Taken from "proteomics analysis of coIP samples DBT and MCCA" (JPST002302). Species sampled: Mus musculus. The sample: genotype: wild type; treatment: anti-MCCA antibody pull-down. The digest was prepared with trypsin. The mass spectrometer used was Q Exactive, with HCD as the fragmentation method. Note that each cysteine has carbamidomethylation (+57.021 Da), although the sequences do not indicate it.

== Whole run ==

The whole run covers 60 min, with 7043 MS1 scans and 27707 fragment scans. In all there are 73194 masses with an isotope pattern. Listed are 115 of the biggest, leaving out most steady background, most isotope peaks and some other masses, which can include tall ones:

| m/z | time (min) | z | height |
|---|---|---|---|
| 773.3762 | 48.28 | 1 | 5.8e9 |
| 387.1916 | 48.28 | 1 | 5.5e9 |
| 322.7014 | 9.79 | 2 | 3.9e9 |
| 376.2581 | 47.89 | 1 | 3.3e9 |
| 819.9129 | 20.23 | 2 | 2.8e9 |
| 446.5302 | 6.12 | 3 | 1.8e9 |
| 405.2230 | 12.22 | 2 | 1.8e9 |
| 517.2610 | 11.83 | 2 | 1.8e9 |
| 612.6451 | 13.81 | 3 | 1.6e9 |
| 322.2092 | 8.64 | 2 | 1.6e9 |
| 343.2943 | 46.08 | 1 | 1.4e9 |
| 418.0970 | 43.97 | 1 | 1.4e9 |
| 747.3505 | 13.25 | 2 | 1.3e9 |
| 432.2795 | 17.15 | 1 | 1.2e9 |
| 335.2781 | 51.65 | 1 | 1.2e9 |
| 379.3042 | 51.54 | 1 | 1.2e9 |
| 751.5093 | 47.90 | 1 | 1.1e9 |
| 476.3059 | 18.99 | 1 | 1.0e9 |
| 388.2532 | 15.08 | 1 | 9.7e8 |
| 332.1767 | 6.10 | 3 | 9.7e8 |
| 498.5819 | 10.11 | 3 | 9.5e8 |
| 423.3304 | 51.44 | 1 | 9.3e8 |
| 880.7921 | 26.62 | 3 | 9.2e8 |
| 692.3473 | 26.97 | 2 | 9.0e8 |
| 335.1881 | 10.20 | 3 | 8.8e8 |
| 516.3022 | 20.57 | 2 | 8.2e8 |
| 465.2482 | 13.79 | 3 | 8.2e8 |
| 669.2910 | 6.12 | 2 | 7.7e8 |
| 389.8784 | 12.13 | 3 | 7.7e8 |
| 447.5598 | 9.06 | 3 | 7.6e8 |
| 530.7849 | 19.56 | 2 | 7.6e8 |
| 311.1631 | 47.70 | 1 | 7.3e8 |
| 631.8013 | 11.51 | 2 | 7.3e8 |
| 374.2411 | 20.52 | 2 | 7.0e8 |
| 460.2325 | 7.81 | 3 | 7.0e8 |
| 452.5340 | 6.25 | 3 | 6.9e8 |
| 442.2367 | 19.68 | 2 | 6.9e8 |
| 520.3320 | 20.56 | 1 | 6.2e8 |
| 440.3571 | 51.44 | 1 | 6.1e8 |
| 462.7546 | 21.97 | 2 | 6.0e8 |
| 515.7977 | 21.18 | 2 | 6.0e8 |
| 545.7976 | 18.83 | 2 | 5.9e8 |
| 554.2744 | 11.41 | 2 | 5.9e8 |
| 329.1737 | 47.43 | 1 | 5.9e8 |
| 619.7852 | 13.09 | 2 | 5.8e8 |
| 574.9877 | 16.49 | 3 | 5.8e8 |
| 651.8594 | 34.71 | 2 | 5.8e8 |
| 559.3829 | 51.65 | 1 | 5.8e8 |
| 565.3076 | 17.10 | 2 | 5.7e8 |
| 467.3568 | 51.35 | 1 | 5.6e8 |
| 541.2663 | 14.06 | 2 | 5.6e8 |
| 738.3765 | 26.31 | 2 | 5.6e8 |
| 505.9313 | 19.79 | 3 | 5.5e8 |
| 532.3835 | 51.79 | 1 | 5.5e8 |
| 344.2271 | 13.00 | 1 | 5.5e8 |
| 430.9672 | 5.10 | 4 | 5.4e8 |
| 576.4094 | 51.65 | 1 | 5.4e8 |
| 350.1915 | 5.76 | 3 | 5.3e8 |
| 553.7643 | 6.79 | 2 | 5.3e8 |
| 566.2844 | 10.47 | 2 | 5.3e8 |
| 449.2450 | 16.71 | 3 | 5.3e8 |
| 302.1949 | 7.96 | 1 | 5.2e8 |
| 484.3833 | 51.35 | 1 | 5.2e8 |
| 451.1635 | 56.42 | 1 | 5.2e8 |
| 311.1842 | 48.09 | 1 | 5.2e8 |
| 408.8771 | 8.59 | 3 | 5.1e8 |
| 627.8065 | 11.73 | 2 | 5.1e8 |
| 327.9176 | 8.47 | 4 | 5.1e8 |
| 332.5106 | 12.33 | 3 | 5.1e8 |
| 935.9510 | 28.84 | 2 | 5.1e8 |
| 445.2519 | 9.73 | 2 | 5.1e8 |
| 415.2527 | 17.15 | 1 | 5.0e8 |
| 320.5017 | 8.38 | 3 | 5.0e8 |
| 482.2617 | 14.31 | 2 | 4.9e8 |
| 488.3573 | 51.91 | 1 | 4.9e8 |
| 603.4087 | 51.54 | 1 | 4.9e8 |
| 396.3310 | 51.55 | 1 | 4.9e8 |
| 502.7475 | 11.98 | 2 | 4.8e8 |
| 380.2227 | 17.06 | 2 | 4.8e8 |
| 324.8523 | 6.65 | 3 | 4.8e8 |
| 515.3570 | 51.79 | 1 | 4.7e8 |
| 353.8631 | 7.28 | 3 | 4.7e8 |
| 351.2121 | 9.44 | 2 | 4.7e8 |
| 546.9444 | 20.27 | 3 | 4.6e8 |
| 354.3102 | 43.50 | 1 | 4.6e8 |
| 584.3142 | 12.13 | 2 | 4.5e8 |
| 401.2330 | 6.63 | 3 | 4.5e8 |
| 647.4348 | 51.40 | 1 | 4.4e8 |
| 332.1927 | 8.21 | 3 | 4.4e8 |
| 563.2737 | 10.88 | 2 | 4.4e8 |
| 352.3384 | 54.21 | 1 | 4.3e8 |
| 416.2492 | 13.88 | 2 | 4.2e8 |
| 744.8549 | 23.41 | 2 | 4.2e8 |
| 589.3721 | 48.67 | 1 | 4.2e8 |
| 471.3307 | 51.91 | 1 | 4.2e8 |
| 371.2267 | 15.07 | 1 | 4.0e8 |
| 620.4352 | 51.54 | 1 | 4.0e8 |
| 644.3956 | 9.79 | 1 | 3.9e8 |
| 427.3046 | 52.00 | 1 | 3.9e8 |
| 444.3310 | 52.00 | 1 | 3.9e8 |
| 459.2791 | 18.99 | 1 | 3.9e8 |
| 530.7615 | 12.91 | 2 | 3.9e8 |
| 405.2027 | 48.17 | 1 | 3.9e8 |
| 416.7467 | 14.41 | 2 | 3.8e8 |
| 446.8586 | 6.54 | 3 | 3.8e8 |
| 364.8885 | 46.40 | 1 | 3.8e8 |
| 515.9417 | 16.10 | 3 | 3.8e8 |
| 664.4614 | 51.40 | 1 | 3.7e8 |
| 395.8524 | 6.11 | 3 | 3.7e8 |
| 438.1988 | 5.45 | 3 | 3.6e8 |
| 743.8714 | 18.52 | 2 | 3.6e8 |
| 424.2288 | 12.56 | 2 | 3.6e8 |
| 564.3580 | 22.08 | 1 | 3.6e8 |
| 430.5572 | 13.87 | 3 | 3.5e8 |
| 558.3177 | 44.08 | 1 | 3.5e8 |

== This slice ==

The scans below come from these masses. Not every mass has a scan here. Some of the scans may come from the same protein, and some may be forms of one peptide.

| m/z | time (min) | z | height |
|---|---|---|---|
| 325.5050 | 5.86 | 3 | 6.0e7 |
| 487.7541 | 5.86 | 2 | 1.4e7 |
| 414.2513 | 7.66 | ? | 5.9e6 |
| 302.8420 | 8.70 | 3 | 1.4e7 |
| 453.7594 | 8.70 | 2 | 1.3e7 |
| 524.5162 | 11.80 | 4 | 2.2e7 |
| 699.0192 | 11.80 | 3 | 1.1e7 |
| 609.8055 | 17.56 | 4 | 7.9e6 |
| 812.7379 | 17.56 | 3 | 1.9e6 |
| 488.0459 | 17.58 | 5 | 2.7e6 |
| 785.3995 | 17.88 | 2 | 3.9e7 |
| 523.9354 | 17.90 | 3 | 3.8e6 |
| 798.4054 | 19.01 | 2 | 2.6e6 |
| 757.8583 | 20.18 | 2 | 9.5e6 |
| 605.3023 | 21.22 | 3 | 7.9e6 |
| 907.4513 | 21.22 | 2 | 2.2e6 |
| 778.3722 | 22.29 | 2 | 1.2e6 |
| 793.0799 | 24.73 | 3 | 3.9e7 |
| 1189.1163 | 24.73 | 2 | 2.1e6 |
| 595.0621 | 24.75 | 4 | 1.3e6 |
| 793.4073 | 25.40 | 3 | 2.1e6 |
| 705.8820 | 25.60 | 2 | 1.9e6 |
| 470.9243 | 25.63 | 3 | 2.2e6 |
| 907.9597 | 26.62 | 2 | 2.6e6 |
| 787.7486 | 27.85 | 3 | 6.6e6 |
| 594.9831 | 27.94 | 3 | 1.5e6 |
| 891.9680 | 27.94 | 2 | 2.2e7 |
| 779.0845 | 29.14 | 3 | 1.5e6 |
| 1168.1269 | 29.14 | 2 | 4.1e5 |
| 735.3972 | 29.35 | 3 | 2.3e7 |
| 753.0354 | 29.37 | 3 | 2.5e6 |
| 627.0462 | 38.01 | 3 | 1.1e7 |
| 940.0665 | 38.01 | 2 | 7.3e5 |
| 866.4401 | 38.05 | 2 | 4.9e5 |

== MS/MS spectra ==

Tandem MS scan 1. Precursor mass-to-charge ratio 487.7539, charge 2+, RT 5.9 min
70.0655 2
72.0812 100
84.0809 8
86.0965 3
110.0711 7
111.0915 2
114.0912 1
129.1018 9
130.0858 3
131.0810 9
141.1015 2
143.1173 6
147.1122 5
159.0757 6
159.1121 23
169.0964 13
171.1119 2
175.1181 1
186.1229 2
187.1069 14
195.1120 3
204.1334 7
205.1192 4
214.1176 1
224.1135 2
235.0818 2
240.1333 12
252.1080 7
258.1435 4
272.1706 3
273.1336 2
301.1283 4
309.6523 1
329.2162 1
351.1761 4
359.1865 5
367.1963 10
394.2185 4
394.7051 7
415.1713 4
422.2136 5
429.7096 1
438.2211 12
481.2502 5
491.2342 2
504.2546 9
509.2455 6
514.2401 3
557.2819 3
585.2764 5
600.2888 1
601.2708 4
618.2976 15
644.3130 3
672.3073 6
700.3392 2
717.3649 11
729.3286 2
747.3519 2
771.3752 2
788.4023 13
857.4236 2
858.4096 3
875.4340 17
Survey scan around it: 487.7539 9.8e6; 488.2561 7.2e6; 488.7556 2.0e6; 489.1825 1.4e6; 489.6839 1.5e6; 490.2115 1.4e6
Fragment annotation:
72.0812  immonium V
84.0809  immonium K-NH3
110.0711  immonium H
129.1018  y1-H2O
130.0858  y1-NH3
131.0810  SA-CO internal
143.1173  AV-CO internal
147.1122  y1
159.0757  SA internal
159.1121  a2
169.0964  b2-H2O
171.1119  AV internal
186.1229  y2-H2O
187.1069  b2
204.1334  y2
214.1176  VN internal
224.1135  NH-CO internal
240.1333  b3-H2O
252.1080  NH internal
258.1435  b3
273.1336  HY-CO internal
301.1283  HY internal
309.6523  y5++
351.1761  VNH internal
359.1865  y6++
367.1963  y3
394.7051  y7++
415.1713  NHY internal
422.2136  AVNH internal
429.7096  y8-NH3++
438.2211  y8++
504.2546  y4
514.2401  VNHY internal
601.2708  y5-NH3
618.2976  y5
700.3392  y6-NH3
717.3649  y6
771.3752  b7
788.4023  y7
857.4236  y8-H2O
858.4096  y8-NH3
875.4340  y8
Ranked matches:
#1 VSAVNHYGK - 99%
Protein: Titin (Ttn, A2ASS6)

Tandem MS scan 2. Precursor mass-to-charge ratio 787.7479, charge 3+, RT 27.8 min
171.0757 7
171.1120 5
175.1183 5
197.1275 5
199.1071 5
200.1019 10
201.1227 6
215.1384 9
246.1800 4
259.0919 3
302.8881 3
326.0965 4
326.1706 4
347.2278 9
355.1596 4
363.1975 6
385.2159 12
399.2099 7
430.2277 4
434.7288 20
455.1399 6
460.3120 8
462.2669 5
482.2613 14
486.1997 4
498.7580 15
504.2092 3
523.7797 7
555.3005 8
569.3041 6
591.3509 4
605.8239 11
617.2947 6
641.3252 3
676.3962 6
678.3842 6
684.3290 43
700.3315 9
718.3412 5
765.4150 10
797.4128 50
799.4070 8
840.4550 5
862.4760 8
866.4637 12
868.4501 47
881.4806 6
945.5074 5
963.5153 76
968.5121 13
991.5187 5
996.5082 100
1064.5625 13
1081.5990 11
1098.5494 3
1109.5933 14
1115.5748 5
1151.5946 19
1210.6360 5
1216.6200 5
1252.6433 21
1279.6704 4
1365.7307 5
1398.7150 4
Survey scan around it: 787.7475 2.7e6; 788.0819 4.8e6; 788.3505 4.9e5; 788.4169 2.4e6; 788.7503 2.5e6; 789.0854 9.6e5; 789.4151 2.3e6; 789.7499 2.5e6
Fragment annotation:
171.1120  TP-CO internal
197.1275  IT-H2O internal
199.1071  TP internal
200.1019  AQ internal
201.1227  a2
215.1384  IT internal
246.1800  y2
347.2278  y3
385.2159  b3
399.2099  b7++
430.2277  QITS internal
434.7288  b8++
460.3120  y4
482.2613  y9++
498.7580  b9++
504.2092  PTSSM internal
523.7797  y10-H2O++
555.3005  b10++
569.3041  b5
591.3509  y5
605.8239  b11++
617.2947  PTSSML internal
678.3842  y6
684.3290  b6
765.4150  y7
797.4128  b7
840.4550  a8
866.4637  y8
868.4501  b8
945.5074  y9-H2O
963.5153  y9
968.5121  a9
996.5082  b9
1064.5625  y10
1081.5990  a10
1109.5933  b10
1151.5946  y11
1210.6360  b11
1252.6433  y12
1279.6704  b12-H2O
1365.7307  y13
1398.7150  b13
Ranked matches:
#1 DIRPSDIAQITSTPTSSMLTVK - 99%
Protein: Titin (Ttn, A2ASS6)

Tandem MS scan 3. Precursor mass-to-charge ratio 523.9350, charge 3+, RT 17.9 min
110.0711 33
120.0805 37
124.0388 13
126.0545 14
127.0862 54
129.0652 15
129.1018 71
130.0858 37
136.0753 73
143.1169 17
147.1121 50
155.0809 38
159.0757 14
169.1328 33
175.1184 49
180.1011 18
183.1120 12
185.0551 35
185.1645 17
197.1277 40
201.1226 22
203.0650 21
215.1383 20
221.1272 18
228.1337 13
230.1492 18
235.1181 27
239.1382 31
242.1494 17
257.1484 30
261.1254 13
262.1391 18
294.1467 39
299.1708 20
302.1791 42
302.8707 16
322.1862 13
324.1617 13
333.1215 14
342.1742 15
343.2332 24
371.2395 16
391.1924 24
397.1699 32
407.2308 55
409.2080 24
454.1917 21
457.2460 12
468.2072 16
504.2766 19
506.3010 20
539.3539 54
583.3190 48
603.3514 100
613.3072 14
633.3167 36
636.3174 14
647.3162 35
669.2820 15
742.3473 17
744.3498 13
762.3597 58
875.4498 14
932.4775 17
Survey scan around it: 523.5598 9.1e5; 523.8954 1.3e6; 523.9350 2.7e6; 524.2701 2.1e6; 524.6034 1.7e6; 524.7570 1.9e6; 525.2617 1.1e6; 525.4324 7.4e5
Fragment annotation:
129.0652  b2
129.1018  y1-H2O
130.0858  y1-NH3
147.1121  y1
228.1337  GIG internal
230.1492  y2-CH4SO
242.1494  b3
294.1467  y2
299.1708  b4
302.1791  y5++
343.2332  y3-CH4SO
397.1699  PPSD internal
407.2308  y3
457.2460  PVLM[Oxidation] internal
468.2072  PPSDA internal
506.3010  y4
539.3539  y5-CH4SO
603.3514  y5
636.3174  y12++
Ranked matches:
#1 AGIGPPSDASNPVLM[Oxidation]K - 99%
Protein: Titin (Ttn, A2ASS6)

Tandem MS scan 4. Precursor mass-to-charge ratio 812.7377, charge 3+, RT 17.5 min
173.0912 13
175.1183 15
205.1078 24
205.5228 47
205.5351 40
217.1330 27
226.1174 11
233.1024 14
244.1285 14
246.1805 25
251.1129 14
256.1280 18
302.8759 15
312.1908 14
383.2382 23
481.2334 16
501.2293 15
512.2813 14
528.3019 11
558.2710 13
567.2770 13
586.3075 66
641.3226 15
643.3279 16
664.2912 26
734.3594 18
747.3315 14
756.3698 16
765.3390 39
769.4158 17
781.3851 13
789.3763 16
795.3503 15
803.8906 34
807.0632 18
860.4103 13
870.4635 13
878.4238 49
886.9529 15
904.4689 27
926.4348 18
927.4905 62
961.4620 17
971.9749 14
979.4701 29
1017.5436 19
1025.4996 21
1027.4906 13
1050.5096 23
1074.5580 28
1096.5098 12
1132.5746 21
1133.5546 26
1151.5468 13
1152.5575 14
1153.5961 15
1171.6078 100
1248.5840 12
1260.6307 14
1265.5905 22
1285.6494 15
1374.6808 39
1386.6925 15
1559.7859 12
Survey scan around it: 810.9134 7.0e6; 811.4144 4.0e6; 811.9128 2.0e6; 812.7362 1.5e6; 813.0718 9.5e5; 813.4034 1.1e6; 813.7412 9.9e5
Fragment annotation:
173.0912  TA internal
226.1174  b2-H2O
244.1285  b2
246.1805  y2
383.2382  y3
481.2334  b9-H2O++
501.2293  b5
512.2813  y4
567.2770  b11-H2O++
586.3075  y10++
641.3226  y5
643.3279  y11++
664.2912  b6
747.3315  b7-H2O
765.3390  b7
769.4158  y6
807.0632  prec-NH3+++
860.4103  b8-H2O
870.4635  y7
878.4238  b8
886.9529  y16++
927.4905  y8
961.4620  b9-H2O
979.4701  b9
1027.4906  b19++
1050.5096  b10
1074.5580  y9
1151.5468  b11
1152.5575  b11 isotope
1153.5961  y10-H2O
1171.6078  y10
1265.5905  b12
1285.6494  y11
1386.6925  y12
Ranked matches:
#1 KDAGEYTITATNPFGTKEEHVK - 99%
Protein: Titin (Ttn, A2ASS6)

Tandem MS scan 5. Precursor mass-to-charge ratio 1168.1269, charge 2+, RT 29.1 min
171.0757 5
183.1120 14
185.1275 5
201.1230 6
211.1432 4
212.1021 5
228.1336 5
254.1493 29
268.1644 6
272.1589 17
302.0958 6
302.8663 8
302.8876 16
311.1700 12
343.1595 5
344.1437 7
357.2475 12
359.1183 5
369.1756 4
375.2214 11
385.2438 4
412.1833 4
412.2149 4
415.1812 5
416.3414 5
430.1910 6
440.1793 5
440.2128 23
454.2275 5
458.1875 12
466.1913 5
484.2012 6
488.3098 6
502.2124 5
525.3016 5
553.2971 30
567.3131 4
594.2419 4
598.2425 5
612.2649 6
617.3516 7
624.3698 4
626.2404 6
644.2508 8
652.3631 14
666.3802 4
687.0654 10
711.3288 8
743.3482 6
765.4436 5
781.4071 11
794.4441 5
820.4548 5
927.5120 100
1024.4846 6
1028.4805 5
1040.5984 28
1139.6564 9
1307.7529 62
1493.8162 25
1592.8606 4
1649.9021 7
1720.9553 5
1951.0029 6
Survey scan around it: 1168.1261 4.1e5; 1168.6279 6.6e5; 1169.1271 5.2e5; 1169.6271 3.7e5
Fragment annotation:
183.1120  b2-H2O
185.1275  AI internal
201.1230  b2
211.1432  IP internal
212.1021  PN internal
228.1336  AGV internal
254.1493  b3-H2O
268.1644  PAV internal
272.1589  b3
302.0958  N[Deamidated]DA internal
311.1700  PNV internal
343.1595  NVE internal
344.1437  IN[Deamidated]D internal
357.2475  a4
359.1183  N[Deamidated]DAG internal
375.2214  y3
385.2438  b4
415.1812  AIN[Deamidated]D internal
440.2128  PNVE internal
488.3098  y4
553.2971  PNVEI internal
617.3516  y5
652.3631  PNVEIV internal
743.3482  b8
927.5120  y8
1028.4805  b11
1040.5984  y9
1139.6564  y10
1307.7529  y12
1493.8162  y14
1592.8606  y15
1649.9021  y16
1720.9553  y17
1951.0029  y19
Ranked matches:
#1 ISAIN[Deamidated]DAGVGEPAVIPNVEIVEK - 95%
Protein: Titin (Ttn, A2ASS6)

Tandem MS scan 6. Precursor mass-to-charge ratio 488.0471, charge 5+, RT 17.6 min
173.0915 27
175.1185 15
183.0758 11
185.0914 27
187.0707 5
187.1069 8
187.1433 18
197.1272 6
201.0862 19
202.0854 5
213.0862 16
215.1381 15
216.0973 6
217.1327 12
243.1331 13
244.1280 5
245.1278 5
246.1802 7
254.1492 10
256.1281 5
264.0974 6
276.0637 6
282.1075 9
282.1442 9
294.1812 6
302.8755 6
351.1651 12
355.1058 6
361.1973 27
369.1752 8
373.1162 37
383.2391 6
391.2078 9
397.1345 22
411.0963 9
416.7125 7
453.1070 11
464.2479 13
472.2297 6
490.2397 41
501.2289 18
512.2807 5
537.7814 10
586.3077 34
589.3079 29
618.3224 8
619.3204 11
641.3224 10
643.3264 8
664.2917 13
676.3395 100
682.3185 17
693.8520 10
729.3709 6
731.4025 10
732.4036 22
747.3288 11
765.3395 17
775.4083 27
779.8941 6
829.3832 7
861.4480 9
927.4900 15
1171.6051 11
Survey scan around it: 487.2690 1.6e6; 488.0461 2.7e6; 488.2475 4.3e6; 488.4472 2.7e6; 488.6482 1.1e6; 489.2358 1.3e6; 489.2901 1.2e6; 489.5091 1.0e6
The same neutral mass as scan 4, in a different charge state and at about the same time. The peaks in common include scan 4's y2, y3, y4, y5, y8, y10, y10++ and y11++.
Fragment annotation:
244.1280  b2
246.1802  y2
383.2391  y3
391.2078  y10+++
464.2479  y8++
490.2397  b9++
501.2289  b5
512.2807  y4
537.7814  y9++
586.3077  y10++
641.3224  y5
643.3264  y11++
664.2917  b6
693.8520  y12++
729.3709  y13++
747.3288  b7-H2O
765.3395  b7
779.8941  y14++
927.4900  y8
1171.6051  y10
Ranked matches:
#1 KDAGEYTITATNPFGTKEEHVK - 99%
Protein: Titin (Ttn, A2ASS6)

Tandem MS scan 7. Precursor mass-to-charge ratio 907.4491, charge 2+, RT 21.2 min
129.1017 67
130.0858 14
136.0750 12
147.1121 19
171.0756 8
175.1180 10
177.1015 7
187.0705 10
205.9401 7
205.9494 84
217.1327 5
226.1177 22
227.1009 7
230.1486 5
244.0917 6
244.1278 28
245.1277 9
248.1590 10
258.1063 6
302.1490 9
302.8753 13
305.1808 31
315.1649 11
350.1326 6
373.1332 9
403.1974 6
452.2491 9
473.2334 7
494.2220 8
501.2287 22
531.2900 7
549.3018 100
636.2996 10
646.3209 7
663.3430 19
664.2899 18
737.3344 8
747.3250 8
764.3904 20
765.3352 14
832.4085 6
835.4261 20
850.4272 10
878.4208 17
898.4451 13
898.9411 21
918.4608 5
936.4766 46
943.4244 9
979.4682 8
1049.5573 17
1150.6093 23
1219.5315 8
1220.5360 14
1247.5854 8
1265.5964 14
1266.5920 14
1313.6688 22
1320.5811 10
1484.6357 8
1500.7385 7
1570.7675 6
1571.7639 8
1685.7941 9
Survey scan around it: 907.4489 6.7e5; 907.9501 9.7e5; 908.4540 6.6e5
Against scan 4, the neutral mass is about 622.31 Da lighter. Shared peaks include that scan's b2, b5, b6, b7, b8, b9 and b12. Shifted by that mass: that scan's y6 to 147.1121 (y1 here), y7 to 248.1590 (y2 here), y8 to 305.1808 (y3 here), y9 to 452.2491 (y4 here), y10 to 549.3018 (y5 here).
Fragment annotation:
129.1017  y1-H2O
130.0858  y1-NH3
136.0750  immonium Y
147.1121  y1
187.0705  DA internal
217.1327  PF-CO internal
226.1177  b2-H2O
227.1009  b2-NH3
230.1486  y2-H2O
244.0917  DAG internal
244.1278  b2
245.1277  PF internal
248.1590  y2
258.1063  AGE internal
302.1490  PFG internal
305.1808  y3
315.1649  b3
350.1326  GEY internal
373.1332  DAGE internal
403.1974  PFGT internal
452.2491  y4
473.2334  a5
501.2287  b5
531.2900  y5-H2O
549.3018  y5
636.2996  a6
646.3209  y6-NH3
663.3430  y6
664.2899  b6
747.3250  b7-H2O
764.3904  y7
765.3352  b7
835.4261  y8
850.4272  a8
878.4208  b8
898.4451  prec-H2O++
898.9411  prec-NH3++
918.4608  y9-H2O
936.4766  y9
979.4682  b9
1049.5573  y10
1150.6093  y11
1247.5854  b12-H2O
1265.5964  b12
1266.5920  b12 isotope
1313.6688  y12
1570.7675  y15
1571.7639  y15 isotope
1685.7941  y16
Ranked matches:
#1 KDAGEYTITATNPFGTK - 99%
Protein: Titin (Ttn, A2ASS6)

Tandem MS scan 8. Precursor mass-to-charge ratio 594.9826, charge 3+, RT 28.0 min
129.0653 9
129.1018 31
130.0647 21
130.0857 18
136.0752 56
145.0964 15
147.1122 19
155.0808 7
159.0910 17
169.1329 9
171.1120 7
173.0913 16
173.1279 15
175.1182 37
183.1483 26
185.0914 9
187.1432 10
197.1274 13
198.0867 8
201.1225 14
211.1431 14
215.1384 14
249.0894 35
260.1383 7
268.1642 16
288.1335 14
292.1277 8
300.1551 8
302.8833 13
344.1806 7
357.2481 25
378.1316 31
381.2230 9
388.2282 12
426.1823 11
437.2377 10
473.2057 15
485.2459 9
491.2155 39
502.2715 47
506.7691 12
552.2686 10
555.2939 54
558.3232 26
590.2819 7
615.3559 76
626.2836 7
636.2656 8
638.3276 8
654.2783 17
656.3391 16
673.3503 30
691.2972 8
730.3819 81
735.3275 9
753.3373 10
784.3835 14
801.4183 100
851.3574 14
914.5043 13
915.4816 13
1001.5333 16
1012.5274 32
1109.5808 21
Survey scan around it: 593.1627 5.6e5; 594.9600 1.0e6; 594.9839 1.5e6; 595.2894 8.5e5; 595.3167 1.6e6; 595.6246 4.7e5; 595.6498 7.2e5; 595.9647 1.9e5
Fragment annotation:
129.1018  y1-H2O
130.0857  y1-NH3
145.0964  a2
147.1122  y1
155.0808  b2-H2O
159.0910  immonium W
173.0913  b2
268.1642  b3-H2O
357.2481  y3
437.2377  PPLE internal
506.7691  y10++
552.2686  PPLED internal
555.2939  y11++
558.3232  y6
656.3391  b6-H2O
673.3503  y7
784.3835  y8-H2O
915.4816  y9
1012.5274  y10
1109.5808  y11
Ranked matches:
#1 ATLTWTPPLEDGGSPIK - 90%
Protein: Titin (Ttn, A2ASS6)
Apparently also in the isolation window: M[Oxidation]TELYQSLADLNNVR (3+, m/z 594.96): y1 175.1182, b2 249.0894, b3 378.1316, y3 388.2282, b4 491.2155, y4 502.2715, y5 615.3559, b5 654.2783, y6 730.3819, y7 801.4183, y8 914.5043, y9 1001.5333

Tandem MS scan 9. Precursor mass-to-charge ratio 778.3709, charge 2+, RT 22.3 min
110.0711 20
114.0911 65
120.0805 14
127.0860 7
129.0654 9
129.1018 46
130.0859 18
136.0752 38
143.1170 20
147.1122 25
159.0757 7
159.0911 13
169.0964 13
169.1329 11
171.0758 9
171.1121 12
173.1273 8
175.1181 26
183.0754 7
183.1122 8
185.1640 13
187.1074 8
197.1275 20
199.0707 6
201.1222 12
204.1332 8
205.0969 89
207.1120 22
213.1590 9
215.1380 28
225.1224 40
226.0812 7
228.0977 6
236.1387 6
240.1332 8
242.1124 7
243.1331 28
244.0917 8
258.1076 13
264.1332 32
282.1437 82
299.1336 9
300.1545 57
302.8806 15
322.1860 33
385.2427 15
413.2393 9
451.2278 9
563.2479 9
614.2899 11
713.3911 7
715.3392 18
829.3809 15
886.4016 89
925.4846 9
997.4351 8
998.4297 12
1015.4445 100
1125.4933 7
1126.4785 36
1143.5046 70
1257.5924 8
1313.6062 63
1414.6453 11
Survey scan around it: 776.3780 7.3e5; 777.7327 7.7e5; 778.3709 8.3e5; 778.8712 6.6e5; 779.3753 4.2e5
Fragment annotation:
114.0911  a1
120.0805  immonium F
136.0752  immonium Y
143.1170  GL-CO internal
159.0757  TG internal
171.1121  GL internal
175.1181  y1
215.1380  a2
225.1224  b2-H2O
243.1331  b2
258.1076  QE internal
282.1437  b3-H2O
300.1545  b3
322.1860  y2
385.2427  a4
413.2393  b4
451.2278  y3
563.2479  y9-H2O++
614.2899  y4
715.3392  y5
829.3809  y6
886.4016  y7
997.4351  y8-H2O
1015.4445  y8
1125.4933  y9-H2O
1126.4785  y9-NH3
1143.5046  y9
1313.6062  y11
1414.6453  y12
Ranked matches:
#1 [Acetyl]-VTGLQEGNTYEFR - 85%
Protein: Titin (Ttn, A2ASS6)

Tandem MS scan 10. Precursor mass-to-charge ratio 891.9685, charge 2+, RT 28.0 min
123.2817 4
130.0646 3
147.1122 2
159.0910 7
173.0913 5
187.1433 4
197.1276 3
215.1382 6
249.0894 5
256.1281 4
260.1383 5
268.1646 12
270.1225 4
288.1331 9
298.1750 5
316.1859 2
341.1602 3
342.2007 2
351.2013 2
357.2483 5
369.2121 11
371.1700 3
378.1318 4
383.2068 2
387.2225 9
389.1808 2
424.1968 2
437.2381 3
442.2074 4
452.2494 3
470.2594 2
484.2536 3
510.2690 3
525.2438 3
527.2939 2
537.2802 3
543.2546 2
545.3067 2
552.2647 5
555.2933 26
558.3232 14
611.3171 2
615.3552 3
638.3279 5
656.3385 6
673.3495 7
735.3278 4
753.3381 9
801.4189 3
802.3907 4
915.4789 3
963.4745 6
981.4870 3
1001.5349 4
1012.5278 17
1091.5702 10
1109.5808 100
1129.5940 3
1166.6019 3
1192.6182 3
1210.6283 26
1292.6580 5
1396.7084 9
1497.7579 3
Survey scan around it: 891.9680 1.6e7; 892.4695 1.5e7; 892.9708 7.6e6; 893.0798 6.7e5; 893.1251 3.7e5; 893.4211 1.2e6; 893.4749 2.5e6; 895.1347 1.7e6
Same neutral mass as scan 8, in a different charge state and at about the same time. The peaks in common include scan 8's y1, y3, y6, y7, y9, y10, y11 and y11++.
Fragment annotation:
147.1122  y1
159.0910  immonium W
173.0913  b2
187.1433  TL-CO internal
197.1276  TL-H2O internal
215.1382  TL internal
260.1383  TW-CO internal
268.1646  b3-H2O
270.1225  TW-H2O internal
288.1331  TW internal
298.1750  SPI internal
316.1859  TLT internal
357.2483  y3
369.2121  b4-H2O
371.1700  TWT-H2O internal
387.2225  b4
389.1808  TWT internal
437.2381  PPLE internal
552.2647  PPLED internal
555.2933  y11++
558.3232  y6
656.3385  b6-H2O
673.3495  y7
802.3907  y8
915.4789  y9
1012.5278  y10
1091.5702  y11-H2O
1109.5808  y11
1192.6182  y12-H2O
1210.6283  y12
1396.7084  y13
1497.7579  y14
Ranked matches:
#1 ATLTWTPPLEDGGSPIK - 99%
Protein: Titin (Ttn, A2ASS6)

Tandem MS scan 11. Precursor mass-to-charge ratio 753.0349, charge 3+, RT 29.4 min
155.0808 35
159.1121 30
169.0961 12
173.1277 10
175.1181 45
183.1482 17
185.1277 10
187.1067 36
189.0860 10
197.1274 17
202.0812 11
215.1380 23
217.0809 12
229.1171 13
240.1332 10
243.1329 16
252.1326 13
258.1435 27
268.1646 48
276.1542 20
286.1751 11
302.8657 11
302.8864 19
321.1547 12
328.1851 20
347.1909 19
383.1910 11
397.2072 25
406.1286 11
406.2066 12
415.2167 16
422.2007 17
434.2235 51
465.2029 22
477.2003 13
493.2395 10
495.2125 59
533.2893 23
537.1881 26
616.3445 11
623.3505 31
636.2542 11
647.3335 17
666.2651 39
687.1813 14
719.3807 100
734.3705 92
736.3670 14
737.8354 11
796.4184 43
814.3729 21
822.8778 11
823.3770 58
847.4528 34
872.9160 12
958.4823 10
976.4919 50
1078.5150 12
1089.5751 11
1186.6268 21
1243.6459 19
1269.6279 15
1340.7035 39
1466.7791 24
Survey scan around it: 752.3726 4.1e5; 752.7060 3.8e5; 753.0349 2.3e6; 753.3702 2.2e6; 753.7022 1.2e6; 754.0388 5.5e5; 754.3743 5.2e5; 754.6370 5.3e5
Fragment annotation:
155.0808  PG internal
159.1121  a2
169.0961  b2-H2O
187.1067  b2
197.1274  VP internal
202.0812  SN internal
215.1380  IE-CO internal
243.1329  IE internal
252.1326  PGP internal
258.1435  y2-H2O
268.1646  b3-H2O
276.1542  y2
286.1751  b3
347.1909  y3
397.2072  GPIE internal
406.2066  PGPPG internal
434.2235  y4
533.2893  y5
647.3335  y6
666.2651  b6
719.3807  y14++
734.3705  y7
796.4184  y16++
847.4528  y8
958.4823  y9-H2O
976.4919  y9
1089.5751  y10
1186.6268  y11
1243.6459  y12
1340.7035  y13
Ranked matches:
#1 VSVLDVPGPPGPIEISNVSAEK, carrying an iron(III) ion in place of three protons (+52.911 Da) at an undetermined site - 90%
Protein: Titin (Ttn, A2ASS6)

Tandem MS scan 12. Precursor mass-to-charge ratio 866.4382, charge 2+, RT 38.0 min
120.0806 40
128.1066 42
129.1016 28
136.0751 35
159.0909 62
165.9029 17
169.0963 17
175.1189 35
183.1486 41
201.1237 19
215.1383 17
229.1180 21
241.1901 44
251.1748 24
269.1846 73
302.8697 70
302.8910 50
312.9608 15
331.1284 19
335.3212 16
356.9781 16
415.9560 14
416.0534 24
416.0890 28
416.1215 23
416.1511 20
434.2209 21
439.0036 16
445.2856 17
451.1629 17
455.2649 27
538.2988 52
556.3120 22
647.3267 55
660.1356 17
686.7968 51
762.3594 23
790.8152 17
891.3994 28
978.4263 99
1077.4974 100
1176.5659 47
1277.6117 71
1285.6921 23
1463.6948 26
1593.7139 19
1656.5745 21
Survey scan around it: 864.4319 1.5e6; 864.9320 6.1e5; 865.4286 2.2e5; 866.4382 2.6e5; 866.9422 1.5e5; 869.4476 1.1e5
Fragment annotation:
128.1066  a1
159.0909  immonium W
175.1189  y1
201.1237  TV internal
229.1180  DI internal
241.1901  a2
251.1748  b2-H2O
269.1846  b2
455.2649  b3
538.2988  b4-H2O
556.3120  b4
647.3267  y5
762.3594  y6
891.3994  y7
978.4263  y8
1077.4974  y9
1176.5659  y10
1277.6117  y11
1463.6948  y12
Ranked matches:
#1 [Acetyl]-LLWTVVSEDIQACR - 80%
Protein: Titin (Ttn, A2ASS6), if the peptide is right

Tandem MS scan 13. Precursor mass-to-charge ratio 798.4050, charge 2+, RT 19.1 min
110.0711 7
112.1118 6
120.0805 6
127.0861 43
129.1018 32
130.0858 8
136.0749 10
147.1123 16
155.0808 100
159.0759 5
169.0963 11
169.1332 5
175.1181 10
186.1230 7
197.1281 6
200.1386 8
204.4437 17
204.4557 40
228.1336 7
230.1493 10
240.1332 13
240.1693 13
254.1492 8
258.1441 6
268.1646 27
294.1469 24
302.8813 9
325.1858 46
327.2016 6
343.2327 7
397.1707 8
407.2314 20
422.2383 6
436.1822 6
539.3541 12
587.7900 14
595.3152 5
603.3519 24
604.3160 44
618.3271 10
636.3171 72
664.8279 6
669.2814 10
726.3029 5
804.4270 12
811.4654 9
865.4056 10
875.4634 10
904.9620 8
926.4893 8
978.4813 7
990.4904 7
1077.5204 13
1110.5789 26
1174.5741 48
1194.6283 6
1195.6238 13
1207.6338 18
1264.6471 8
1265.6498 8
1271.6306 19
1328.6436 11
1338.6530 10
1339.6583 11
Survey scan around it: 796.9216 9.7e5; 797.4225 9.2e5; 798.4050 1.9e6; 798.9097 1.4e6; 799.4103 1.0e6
Relative to scan 3, the neutral mass is about 26.01 Da heavier. The peaks in common include scan 3's y1, y2, y3, y5 and y12++. Moved by the same mass: that scan's b2 to 155.0808, b3 to 268.1646, b4 to 325.1858.
Fragment annotation:
127.0861  a2
129.1018  y1-H2O
130.0858  y1-NH3
147.1123  y1
155.0808  b2
159.0759  AS internal
169.1332  PV-CO internal
197.1281  PV internal
228.1336  GIG internal
230.1493  y2-CH4SO
240.1693  a3
268.1646  b3
294.1469  y2
325.1858  b4
343.2327  y3-CH4SO
397.1707  PPSD internal
407.2314  y3
422.2383  b5
539.3541  y5-CH4SO
587.7900  y11++
603.3519  y5
604.3160  y12-CH4SO++
636.3171  y12++
664.8279  y13++
804.4270  y7
811.4654  y8-CH4SO
875.4634  y8
926.4893  y9-CH4SO
990.4904  y9
1077.5204  y10
1110.5789  y11-CH4SO
1174.5741  y11
1207.6338  y12-CH4SO
1264.6471  y13-CH4SO
1265.6498  y13-CH4SO isotope
1271.6306  y12
1328.6436  y13
Ranked matches:
#1 [Delta:H(2)C(2)]-AGIGPPSDASNPVLM[Oxidation]K - 85%
Protein: Titin (Ttn, A2ASS6)

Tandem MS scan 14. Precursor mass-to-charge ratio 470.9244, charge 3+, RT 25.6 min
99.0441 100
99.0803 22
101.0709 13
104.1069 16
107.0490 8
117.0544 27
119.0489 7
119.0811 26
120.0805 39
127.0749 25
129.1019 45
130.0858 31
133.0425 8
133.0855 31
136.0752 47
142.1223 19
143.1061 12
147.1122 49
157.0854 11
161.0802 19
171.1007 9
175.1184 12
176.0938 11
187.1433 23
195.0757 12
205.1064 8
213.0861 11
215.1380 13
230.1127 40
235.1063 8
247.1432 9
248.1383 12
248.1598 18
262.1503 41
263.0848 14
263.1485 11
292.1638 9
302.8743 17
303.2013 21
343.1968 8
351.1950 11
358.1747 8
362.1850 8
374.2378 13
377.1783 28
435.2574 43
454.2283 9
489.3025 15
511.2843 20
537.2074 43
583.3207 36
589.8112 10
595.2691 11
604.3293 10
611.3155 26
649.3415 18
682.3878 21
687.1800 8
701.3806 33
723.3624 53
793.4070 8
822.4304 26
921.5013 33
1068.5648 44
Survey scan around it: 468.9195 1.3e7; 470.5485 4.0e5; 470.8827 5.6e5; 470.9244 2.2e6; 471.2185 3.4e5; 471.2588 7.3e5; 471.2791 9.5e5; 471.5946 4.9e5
Fragment annotation:
101.0709  immonium Q
120.0805  immonium F
129.1019  y1-H2O
130.0858  y1-NH3
147.1122  y1
187.1433  a2
215.1380  b2
248.1598  y2
343.1968  b3
362.1850  y6++
377.1783  TQF internal
489.3025  y4
589.8112  y10-H2O++
649.3415  y11++
723.3624  y6
822.4304  y7
921.5013  y8
1068.5648  y9
Ranked matches:
#1 ITQFVVPDLQTK plus a sodium ion in place of a proton (+21.982 Da), site not determined - 90%
Protein: Titin (Ttn, A2ASS6)

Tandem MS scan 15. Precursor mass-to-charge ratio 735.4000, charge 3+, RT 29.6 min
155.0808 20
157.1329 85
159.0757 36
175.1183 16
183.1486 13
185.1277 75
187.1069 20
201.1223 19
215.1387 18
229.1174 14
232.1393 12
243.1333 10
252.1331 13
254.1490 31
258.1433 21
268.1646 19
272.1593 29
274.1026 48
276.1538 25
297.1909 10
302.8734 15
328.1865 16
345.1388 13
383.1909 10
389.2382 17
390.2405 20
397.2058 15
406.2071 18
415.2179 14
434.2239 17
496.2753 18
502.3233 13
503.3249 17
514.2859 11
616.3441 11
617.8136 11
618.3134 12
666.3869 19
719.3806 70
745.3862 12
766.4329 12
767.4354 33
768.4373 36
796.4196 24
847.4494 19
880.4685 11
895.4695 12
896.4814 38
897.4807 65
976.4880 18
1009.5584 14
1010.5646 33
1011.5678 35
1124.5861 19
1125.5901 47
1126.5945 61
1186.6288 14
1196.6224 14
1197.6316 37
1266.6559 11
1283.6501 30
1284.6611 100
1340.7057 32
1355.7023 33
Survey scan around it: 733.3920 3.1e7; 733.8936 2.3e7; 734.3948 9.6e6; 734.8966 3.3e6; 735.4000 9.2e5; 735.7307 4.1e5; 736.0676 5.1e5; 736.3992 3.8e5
Relative to scan 11, this peptide measures about 52.90 Da lighter. The peaks in common include scan 11's y2, y4, y8, y9, y11, y13, y14++ and y16++.
Fragment annotation:
187.1069  b2
252.1331  PGP internal
254.1490  VPG internal
258.1433  y2-H2O
268.1646  b3-H2O
276.1538  y2
328.1865  VLD internal
397.2058  GPIE internal
406.2071  PGPPG internal
415.2179  y8-H2O++
434.2239  y4
496.2753  b5-H2O
514.2859  b5
719.3806  y14++
767.4354  b8
796.4196  y16++
847.4494  y8
976.4880  y9
1186.6288  y11
1340.7057  y13
Ranked matches:
#1 VSVLDVPGPPGPIEISNVSAEK - 90%
Protein: Titin (Ttn, A2ASS6)

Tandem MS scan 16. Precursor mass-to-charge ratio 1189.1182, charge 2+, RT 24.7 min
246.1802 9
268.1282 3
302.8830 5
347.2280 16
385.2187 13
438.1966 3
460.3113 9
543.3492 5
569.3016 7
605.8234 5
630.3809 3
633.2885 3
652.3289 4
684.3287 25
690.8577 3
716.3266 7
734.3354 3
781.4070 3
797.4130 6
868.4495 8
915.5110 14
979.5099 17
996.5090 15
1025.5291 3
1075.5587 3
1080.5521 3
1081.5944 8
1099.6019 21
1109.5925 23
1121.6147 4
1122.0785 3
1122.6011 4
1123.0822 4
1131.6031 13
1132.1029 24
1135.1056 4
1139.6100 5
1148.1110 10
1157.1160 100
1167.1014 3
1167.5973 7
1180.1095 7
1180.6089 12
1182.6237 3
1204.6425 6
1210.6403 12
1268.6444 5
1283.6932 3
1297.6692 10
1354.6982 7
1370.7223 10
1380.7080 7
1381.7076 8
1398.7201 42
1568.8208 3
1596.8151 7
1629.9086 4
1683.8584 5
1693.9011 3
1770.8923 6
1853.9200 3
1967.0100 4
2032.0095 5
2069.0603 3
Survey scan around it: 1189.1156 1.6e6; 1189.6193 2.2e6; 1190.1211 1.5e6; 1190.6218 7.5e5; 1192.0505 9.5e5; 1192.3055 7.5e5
Against scan 2, the neutral mass is about 16.00 Da heavier. Shared peaks include that scan's b9, b10, b11, b11++, b13, y2, y3 and y4. Shifted by that mass: that scan's y7 to 781.4070, y9 to 979.5099, y10 to 1080.5521, y11 to 1167.5973, y12 to 1268.6444.
Fragment annotation:
246.1802  y2
347.2280  y3
385.2187  b3
460.3113  y4
543.3492  y5-CH4SO
569.3016  b5
605.8234  b11++
630.3809  y6-CH4SO
633.2885  PTSSM[Oxidation]L internal
684.3287  b6
690.8577  b13-H2O++
781.4070  y7
797.4130  b7
868.4495  b8
915.5110  y9-CH4SO
979.5099  y9
996.5090  b9
1080.5521  y10
1081.5944  a10
1099.6019  y21-CH4SO++
1109.5925  b10
1122.6011  y21-H2O++
1123.0822  y21-NH3++
1131.6031  y21++
1132.1029  y21++ isotope
1157.1160  prec-CH4SO++
1167.5973  y11
1180.1095  prec-H2O++
1180.6089  prec-NH3++
1204.6425  y12-CH4SO
1210.6403  b11
1268.6444  y12
1297.6692  b12
1370.7223  a13
1380.7080  b13-H2O
1381.7076  b13-H2O isotope
1398.7201  b13
1568.8208  a15
1596.8151  b15
1629.9086  y16-CH4SO
1683.8584  b16
1693.9011  y16
1770.8923  b17
1853.9200  b18-CH4SO
1967.0100  b19-CH4SO
Ranked matches:
#1 DIRPSDIAQITSTPTSSM[Oxidation]LTVK - 99%
Protein: Titin (Ttn, A2ASS6)

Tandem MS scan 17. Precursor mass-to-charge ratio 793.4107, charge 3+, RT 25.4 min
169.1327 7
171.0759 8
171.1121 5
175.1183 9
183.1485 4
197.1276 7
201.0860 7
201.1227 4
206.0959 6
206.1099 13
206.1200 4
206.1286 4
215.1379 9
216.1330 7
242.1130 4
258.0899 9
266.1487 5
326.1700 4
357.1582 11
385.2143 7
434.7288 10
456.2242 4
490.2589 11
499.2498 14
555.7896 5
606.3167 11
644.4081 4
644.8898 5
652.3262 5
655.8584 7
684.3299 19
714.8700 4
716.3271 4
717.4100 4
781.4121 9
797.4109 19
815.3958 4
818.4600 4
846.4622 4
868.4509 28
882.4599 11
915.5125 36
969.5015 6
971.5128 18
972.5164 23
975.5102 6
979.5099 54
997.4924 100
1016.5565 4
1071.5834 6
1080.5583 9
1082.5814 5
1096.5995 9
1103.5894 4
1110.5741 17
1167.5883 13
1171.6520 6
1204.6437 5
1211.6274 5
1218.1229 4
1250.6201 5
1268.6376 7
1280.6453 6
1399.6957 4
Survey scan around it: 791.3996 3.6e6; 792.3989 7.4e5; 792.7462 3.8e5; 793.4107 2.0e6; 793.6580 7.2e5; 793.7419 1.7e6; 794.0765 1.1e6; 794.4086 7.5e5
Against scan 16, the neutral mass is about 0.99 Da heavier. The peaks in common include scan 16's b6, b7, b8, y7, y9, y10, y11 and y12. Shifted by that mass, divided by the ion's charge: that scan's b9 to 997.4924, b10 to 1110.5741, b11 to 1211.6274, b11++ to 606.3167, b13 to 1399.6957.
Fragment annotation:
197.1276  IT-H2O internal
201.0860  AQ[Deamidated] internal
201.1227  a2
215.1379  IT internal
385.2143  b3
434.7288  b8++
490.2589  y9++
499.2498  b9++
555.7896  b10++
606.3167  b11++
684.3299  b6
717.4100  y7-CH4SO
781.4121  y7
797.4109  b7
818.4600  y8-CH4SO
868.4509  b8
882.4599  y8
915.5125  y9-CH4SO
969.5015  a9
979.5099  y9
997.4924  b9
1016.5565  y10-CH4SO
1080.5583  y10
1082.5814  a10
1103.5894  y11-CH4SO
1110.5741  b10
1167.5883  y11
1204.6437  y12-CH4SO
1211.6274  b11
1250.6201  y12-H2O
1268.6376  y12
1280.6453  b12-H2O
1399.6957  b13
Ranked matches:
#1 DIRPSDIAQ[Deamidated]ITSTPTSSM[Oxidation]LTVK - 99%
Protein: Titin (Ttn, A2ASS6)

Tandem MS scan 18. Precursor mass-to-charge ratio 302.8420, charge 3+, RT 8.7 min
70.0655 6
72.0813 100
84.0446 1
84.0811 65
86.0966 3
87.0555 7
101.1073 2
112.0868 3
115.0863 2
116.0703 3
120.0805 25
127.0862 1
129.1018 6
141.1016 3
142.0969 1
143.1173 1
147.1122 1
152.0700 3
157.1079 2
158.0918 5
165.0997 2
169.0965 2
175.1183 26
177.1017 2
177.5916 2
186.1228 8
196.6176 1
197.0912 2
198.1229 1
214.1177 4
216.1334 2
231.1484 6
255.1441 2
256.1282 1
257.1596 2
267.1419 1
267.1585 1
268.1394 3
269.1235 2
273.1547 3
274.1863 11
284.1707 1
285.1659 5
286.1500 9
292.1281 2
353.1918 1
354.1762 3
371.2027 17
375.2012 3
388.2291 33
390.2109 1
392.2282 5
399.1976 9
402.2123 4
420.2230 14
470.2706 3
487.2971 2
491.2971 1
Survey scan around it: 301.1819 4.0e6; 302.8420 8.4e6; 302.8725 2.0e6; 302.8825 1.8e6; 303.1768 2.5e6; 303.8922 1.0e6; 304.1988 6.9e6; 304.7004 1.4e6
Fragment annotation:
72.0813  immonium V
84.0811  immonium K-NH3
87.0555  immonium N
101.1073  a1
112.0868  immonium R-NH3
120.0805  immonium F
157.1079  y1-H2O
158.0918  y1-NH3
175.1183  y1
186.1228  VN-CO internal
198.1229  b2-H2O
214.1177  VN internal
216.1334  b2
255.1441  b3-H2O
256.1282  b3-NH3
257.1596  y2-NH3
273.1547  b3
274.1863  y2
292.1281  SGF internal
371.2027  y3-NH3
388.2291  y3
392.2282  a4
402.2123  b4-H2O
420.2230  b4
470.2706  y4-NH3
487.2971  y4
Ranked matches:
#1 KSGFVNVR - 99%
Protein: Titin (Ttn, A2ASS6)

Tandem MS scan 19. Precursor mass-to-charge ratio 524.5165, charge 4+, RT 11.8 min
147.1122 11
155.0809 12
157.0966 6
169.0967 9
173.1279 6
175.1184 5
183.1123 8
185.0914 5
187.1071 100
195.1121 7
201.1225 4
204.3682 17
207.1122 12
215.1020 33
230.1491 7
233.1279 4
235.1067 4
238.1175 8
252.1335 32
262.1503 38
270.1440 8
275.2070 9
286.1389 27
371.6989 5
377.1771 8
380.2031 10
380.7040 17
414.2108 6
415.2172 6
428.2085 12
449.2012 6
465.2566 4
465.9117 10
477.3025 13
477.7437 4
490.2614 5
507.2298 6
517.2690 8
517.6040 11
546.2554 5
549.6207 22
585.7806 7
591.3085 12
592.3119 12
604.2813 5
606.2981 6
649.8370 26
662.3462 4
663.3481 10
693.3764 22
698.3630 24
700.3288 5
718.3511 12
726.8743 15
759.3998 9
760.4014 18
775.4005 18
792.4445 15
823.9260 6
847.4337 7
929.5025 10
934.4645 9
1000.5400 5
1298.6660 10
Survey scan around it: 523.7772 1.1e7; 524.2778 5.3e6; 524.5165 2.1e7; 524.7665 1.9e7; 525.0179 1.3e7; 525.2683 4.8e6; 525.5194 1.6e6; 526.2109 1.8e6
Fragment annotation:
147.1122  y1
155.0809  PG internal
157.0966  PS-CO internal
173.1279  VT-CO internal
183.1123  VT-H2O internal
185.0914  PS internal
187.1071  a2
195.1121  PP internal
201.1225  VT internal
207.1122  AY-CO internal
215.1020  b2
230.1491  y4-H2O++
235.1067  AY internal
252.1335  PPG internal
275.2070  y2
286.1389  b3
449.2012  b4
465.2566  y8++
465.9117  y13+++
477.3025  y4
507.2298  PSNAH internal
517.2690  y15+++
517.6040  y15+++ isotope
546.2554  b5
549.6207  y16+++
604.2813  PPSNAH internal
606.2981  PSNAHV internal
649.8370  y12++
693.3764  y6
698.3630  y13++
700.3288  b7
726.8743  y14++
775.4005  y15++
792.4445  y7
823.9260  y16++
929.5025  y8
1000.5400  y9
1298.6660  y12
Ranked matches:
#1 DVAYPPGPPSNAHVTDTTKK - 99%
Protein: Titin (Ttn, A2ASS6)

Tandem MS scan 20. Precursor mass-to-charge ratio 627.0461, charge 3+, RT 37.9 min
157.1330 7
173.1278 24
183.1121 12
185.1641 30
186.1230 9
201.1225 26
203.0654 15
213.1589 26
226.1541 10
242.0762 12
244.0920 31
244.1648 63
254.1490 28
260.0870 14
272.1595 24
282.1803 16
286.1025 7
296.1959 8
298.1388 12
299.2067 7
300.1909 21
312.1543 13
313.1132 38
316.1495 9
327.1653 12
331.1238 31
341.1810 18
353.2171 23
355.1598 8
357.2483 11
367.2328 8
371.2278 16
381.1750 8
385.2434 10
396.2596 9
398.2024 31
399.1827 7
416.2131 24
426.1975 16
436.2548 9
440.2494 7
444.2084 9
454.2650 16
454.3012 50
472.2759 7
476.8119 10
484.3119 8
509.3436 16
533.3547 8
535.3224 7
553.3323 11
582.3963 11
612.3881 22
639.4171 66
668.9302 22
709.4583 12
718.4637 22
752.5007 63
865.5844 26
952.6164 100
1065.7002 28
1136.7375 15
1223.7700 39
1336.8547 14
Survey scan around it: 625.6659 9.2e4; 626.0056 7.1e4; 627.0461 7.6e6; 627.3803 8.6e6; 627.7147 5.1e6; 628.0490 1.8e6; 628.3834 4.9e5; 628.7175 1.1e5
Fragment annotation:
173.1278  SI-CO internal
183.1121  SI-H2O internal
185.1641  IV-CO internal
186.1230  GK internal
201.1225  SI internal
203.0654  DS internal
213.1589  IV internal
226.1541  y2-H2O
242.0762  GDS-H2O internal
244.0920  b3
244.1648  y2
254.1490  LSA-H2O internal
260.0870  GDS internal
272.1595  LSA internal
282.1803  SIV-H2O internal
298.1388  DSI-H2O internal
299.2067  LGK internal
300.1909  SIV internal
313.1132  b4-H2O
316.1495  DSI internal
331.1238  b4
357.2483  y3
371.2278  VLSA internal
385.2434  LSAI internal
396.2596  LGKP internal
416.2131  a5
426.1975  b5-H2O
444.2084  b5
454.3012  y4
476.8119  y9++
533.3547  y10++
582.3963  y5
612.3881  y12++
639.4171  y6
668.9302  y13++
709.4583  y14-H2O++
718.4637  y14++
752.5007  y7
865.5844  y8
952.6164  y9
1065.7002  y10
1136.7375  y11
1223.7700  y12
1336.8547  y13
Ranked matches:
#1 AGDSIVLSAISILGKPLPK - 99%
Protein: Titin (Ttn, A2ASS6)

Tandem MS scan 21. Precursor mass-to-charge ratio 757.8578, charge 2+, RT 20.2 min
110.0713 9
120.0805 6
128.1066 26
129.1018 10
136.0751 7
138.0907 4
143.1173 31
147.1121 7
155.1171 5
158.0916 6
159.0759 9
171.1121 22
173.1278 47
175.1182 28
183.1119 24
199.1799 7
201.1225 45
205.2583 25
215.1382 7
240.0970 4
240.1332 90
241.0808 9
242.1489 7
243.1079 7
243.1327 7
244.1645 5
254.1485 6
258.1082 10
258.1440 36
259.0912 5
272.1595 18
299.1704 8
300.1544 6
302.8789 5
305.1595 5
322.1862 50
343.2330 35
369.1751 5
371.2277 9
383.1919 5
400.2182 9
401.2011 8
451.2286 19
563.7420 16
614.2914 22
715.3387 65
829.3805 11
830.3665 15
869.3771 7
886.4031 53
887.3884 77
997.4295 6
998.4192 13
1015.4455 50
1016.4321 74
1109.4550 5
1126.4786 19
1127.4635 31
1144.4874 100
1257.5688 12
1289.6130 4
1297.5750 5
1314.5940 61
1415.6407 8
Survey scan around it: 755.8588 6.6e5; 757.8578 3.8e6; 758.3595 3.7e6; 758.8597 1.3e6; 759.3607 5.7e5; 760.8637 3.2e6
Compared with scan 9, this peptide measures about 41.03 Da lighter. Recurring here: scan 9's y1, y2, y3, y4 and y5.
Fragment annotation:
120.0805  immonium F
136.0751  immonium Y
143.1173  GL-CO internal
158.0916  y1-NH3
159.0759  TG internal
171.1121  GL internal
173.1278  a2
175.1182  y1
183.1119  b2-H2O
201.1225  b2
240.0970  QE-H2O internal
240.1332  b3-H2O
242.1489  LQ internal
254.1485  TGL-H2O internal
258.1082  QE internal
258.1440  b3
272.1595  TGL internal
299.1704  GLQ internal
305.1595  y2-NH3
322.1862  y2
343.2330  a4
371.2277  b4
400.2182  TGLQ internal
451.2286  y3
563.7420  y9-H2O++
614.2914  y4
715.3387  y5
830.3665  y6
869.3771  y7-H2O
887.3884  y7
998.4192  y8-H2O
1016.4321  y8
1126.4786  y9-H2O
1127.4635  y9-NH3
1144.4874  y9
1257.5688  y10
1297.5750  y11-NH3
1314.5940  y11
1415.6407  y12
Ranked matches:
#1 VTGLQEGN[Deamidated]TYEFR - 55%
#2 VTGLQ[Deamidated]EGNTYEFR - 45%
The peaks do not settle the modification site.
Protein: Titin (Ttn, A2ASS6)

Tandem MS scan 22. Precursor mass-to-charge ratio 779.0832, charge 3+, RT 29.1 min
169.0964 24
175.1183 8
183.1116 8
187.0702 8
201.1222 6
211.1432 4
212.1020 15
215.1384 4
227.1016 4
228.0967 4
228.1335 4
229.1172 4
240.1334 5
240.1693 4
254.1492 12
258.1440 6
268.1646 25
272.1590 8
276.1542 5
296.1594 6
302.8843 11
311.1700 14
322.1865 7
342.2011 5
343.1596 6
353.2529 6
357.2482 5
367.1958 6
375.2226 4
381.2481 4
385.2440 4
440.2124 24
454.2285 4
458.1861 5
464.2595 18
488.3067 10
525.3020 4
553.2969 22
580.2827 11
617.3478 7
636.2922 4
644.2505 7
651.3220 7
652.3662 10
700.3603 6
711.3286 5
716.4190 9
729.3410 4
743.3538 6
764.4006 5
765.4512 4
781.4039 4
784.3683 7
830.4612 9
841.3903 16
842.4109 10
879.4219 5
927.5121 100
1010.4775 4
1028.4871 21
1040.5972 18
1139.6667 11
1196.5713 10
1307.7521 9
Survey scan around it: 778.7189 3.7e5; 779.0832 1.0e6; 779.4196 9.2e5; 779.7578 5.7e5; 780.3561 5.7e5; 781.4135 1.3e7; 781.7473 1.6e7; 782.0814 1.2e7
The same neutral mass as scan 5, in a different charge state and at about the same time. Recurring here: scan 5's b11, y3, y4, y5, y8, y9, y10 and y12.
Fragment annotation:
169.0964  PA internal
183.1116  b2-H2O
187.0702  DA internal
201.1222  b2
211.1432  IP internal
212.1020  PN internal
227.1016  EP internal
228.1335  AGV internal
229.1172  IN[Deamidated] internal
254.1492  b3-H2O
258.1440  y2-H2O
268.1646  PAV internal
272.1590  b3
276.1542  y2
311.1700  PNV internal
342.2011  VEI internal
343.1596  NVE internal
357.2482  a4
375.2226  y3
381.2481  PAVI internal
385.2440  b4
440.2124  PNVE internal
464.2595  y8++
488.3067  y4
553.2969  PNVEI internal
617.3478  y5
652.3662  PNVEIV internal
716.4190  y6
743.3538  b8
830.4612  y7
927.5121  y8
1010.4775  b11-H2O
1028.4871  b11
1040.5972  y9
1139.6667  y10
1196.5713  b13
1307.7521  y12
Ranked matches:
#1 ISAIN[Deamidated]DAGVGEPAVIPNVEIVEK - 95%
Protein: Titin (Ttn, A2ASS6)

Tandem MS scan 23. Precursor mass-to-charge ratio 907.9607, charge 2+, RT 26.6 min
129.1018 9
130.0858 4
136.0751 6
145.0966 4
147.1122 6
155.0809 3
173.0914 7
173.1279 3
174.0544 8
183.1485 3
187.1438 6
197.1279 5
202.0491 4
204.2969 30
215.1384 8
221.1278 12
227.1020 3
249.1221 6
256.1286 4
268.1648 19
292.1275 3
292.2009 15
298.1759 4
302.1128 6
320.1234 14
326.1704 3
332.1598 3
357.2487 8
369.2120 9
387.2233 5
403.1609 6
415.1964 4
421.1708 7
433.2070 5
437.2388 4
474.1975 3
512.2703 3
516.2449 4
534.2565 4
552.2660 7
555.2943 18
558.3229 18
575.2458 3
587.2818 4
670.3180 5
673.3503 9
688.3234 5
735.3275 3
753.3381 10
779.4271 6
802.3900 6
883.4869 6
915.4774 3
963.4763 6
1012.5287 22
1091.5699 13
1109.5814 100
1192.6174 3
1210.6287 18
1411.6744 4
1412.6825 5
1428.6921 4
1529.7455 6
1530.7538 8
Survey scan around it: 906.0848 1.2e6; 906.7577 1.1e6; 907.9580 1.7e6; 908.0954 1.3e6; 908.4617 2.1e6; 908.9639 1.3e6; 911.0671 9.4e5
Against scan 8, the neutral mass is about 31.98 Da heavier. Shared peaks include scan 8's y1, y3, y6, y7, y9, y10, y11 and y11++.
Fragment annotation:
129.1018  y1-H2O
130.0858  y1-NH3
145.0966  a2
147.1122  y1
155.0809  b2-H2O
173.0914  b2
187.1438  TL-CO internal
197.1279  TL-H2O internal
215.1384  TL internal
268.1648  b3-H2O
292.1275  TW[Dioxidation]-CO internal
298.1759  SPI internal
302.1128  TW[Dioxidation]-H2O internal
320.1234  TW[Dioxidation] internal
357.2487  y3
369.2120  b4-H2O
387.2233  b4
403.1609  TW[Dioxidation]T-H2O internal
415.1964  LTW[Dioxidation]-H2O internal
421.1708  TW[Dioxidation]T internal
433.2070  LTW[Dioxidation] internal
437.2388  PPLE internal
534.2565  TLTW[Dioxidation] internal
552.2660  PPLED internal
555.2943  y11++
558.3229  y6
587.2818  b5-H2O
673.3503  y7
688.3234  b6-H2O
802.3900  y8
915.4774  y9
1012.5287  y10
1091.5699  y11-H2O
1109.5814  y11
1192.6174  y12-H2O
1210.6287  y12
1411.6744  y13-NH3
1412.6825  y13-NH3 isotope
1428.6921  y13
1529.7455  y14
1530.7538  y14 isotope
Ranked matches:
#1 ATLTW[Dioxidation]TPPLEDGGSPIK - 90%
Protein: Titin (Ttn, A2ASS6)

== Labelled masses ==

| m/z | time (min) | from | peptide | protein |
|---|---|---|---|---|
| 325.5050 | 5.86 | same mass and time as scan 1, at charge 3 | VSAVNHYGK | Ttn |
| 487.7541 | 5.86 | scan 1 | VSAVNHYGK | Ttn |
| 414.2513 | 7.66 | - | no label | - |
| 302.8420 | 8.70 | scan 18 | KSGFVNVR | Ttn |
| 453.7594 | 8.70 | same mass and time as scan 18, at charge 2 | KSGFVNVR | Ttn |
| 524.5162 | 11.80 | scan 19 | DVAYPPGPPSNAHVTDTTKK | Ttn |
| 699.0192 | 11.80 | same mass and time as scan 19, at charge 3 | DVAYPPGPPSNAHVTDTTKK | Ttn |
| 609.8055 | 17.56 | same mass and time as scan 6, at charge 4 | KDAGEYTITATNPFGTKEEHVK | Ttn |
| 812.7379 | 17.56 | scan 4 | KDAGEYTITATNPFGTKEEHVK | Ttn |
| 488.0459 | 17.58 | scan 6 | KDAGEYTITATNPFGTKEEHVK | Ttn |
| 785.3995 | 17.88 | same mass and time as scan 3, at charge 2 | AGIGPPSDASNPVLM[Oxidation]K | Ttn |
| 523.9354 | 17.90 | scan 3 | AGIGPPSDASNPVLM[Oxidation]K | Ttn |
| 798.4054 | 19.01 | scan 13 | [Delta:H(2)C(2)]-AGIGPPSDASNPVLM[Oxidation]K | Ttn |
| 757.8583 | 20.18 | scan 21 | VTGLQEGN[Deamidated]TYEFR (site uncertain) | Ttn |
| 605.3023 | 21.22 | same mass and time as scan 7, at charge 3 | KDAGEYTITATNPFGTK | Ttn |
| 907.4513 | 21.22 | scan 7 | KDAGEYTITATNPFGTK | Ttn |
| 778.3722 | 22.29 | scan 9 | [Acetyl]-VTGLQEGNTYEFR | Ttn |
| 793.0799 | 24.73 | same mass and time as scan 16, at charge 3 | DIRPSDIAQITSTPTSSM[Oxidation]LTVK | Ttn |
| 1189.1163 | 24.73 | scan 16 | DIRPSDIAQITSTPTSSM[Oxidation]LTVK | Ttn |
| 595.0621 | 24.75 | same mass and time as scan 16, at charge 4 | DIRPSDIAQITSTPTSSM[Oxidation]LTVK | Ttn |
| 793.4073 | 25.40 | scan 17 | DIRPSDIAQ[Deamidated]ITSTPTSSM[Oxidation]LTVK | Ttn |
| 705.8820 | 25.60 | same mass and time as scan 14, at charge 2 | ITQFVVPDLQTK + a sodium ion in place of a proton (+21.982 Da) (site open) | Ttn |
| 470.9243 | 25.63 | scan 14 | ITQFVVPDLQTK with a sodium ion in place of a proton (+21.982 Da); the site is not settled | Ttn |
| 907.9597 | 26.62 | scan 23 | ATLTW[Dioxidation]TPPLEDGGSPIK | Ttn |
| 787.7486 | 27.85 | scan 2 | DIRPSDIAQITSTPTSSMLTVK | Ttn |
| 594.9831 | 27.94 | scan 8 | ATLTWTPPLEDGGSPIK | Ttn |
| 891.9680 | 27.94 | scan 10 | ATLTWTPPLEDGGSPIK | Ttn |
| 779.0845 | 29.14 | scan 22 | ISAIN[Deamidated]DAGVGEPAVIPNVEIVEK | Ttn |
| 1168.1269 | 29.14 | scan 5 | ISAIN[Deamidated]DAGVGEPAVIPNVEIVEK | Ttn |
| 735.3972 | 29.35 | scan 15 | VSVLDVPGPPGPIEISNVSAEK | Ttn |
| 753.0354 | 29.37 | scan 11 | VSVLDVPGPPGPIEISNVSAEK with an iron(III) ion in place of three protons (+52.911 Da) (unlocalised) | Ttn |
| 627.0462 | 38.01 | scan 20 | AGDSIVLSAISILGKPLPK | Ttn |
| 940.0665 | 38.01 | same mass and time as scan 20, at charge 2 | AGDSIVLSAISILGKPLPK | Ttn |
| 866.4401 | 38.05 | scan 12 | [Acetyl]-LLWTVVSEDIQACR (uncertain) | Ttn, if the peptide is right |

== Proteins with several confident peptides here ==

- Scans 1, 2, 3, 4, 5, 6, 7, 8, 9, 10, 11, 13, 14, 15, 16, 17, 18, 19, 20, 21, 22 and 23: 13 peptides of Titin (Ttn, A2ASS6). These scans cover residues 22181-22199, 22208-22229, 22234-22294, 22335-22343, 22422-22434, 22441-22476, 22519-22530, 22537-22559 and 22645-22652 of its 35213 residues. Scan 12 may belong here too.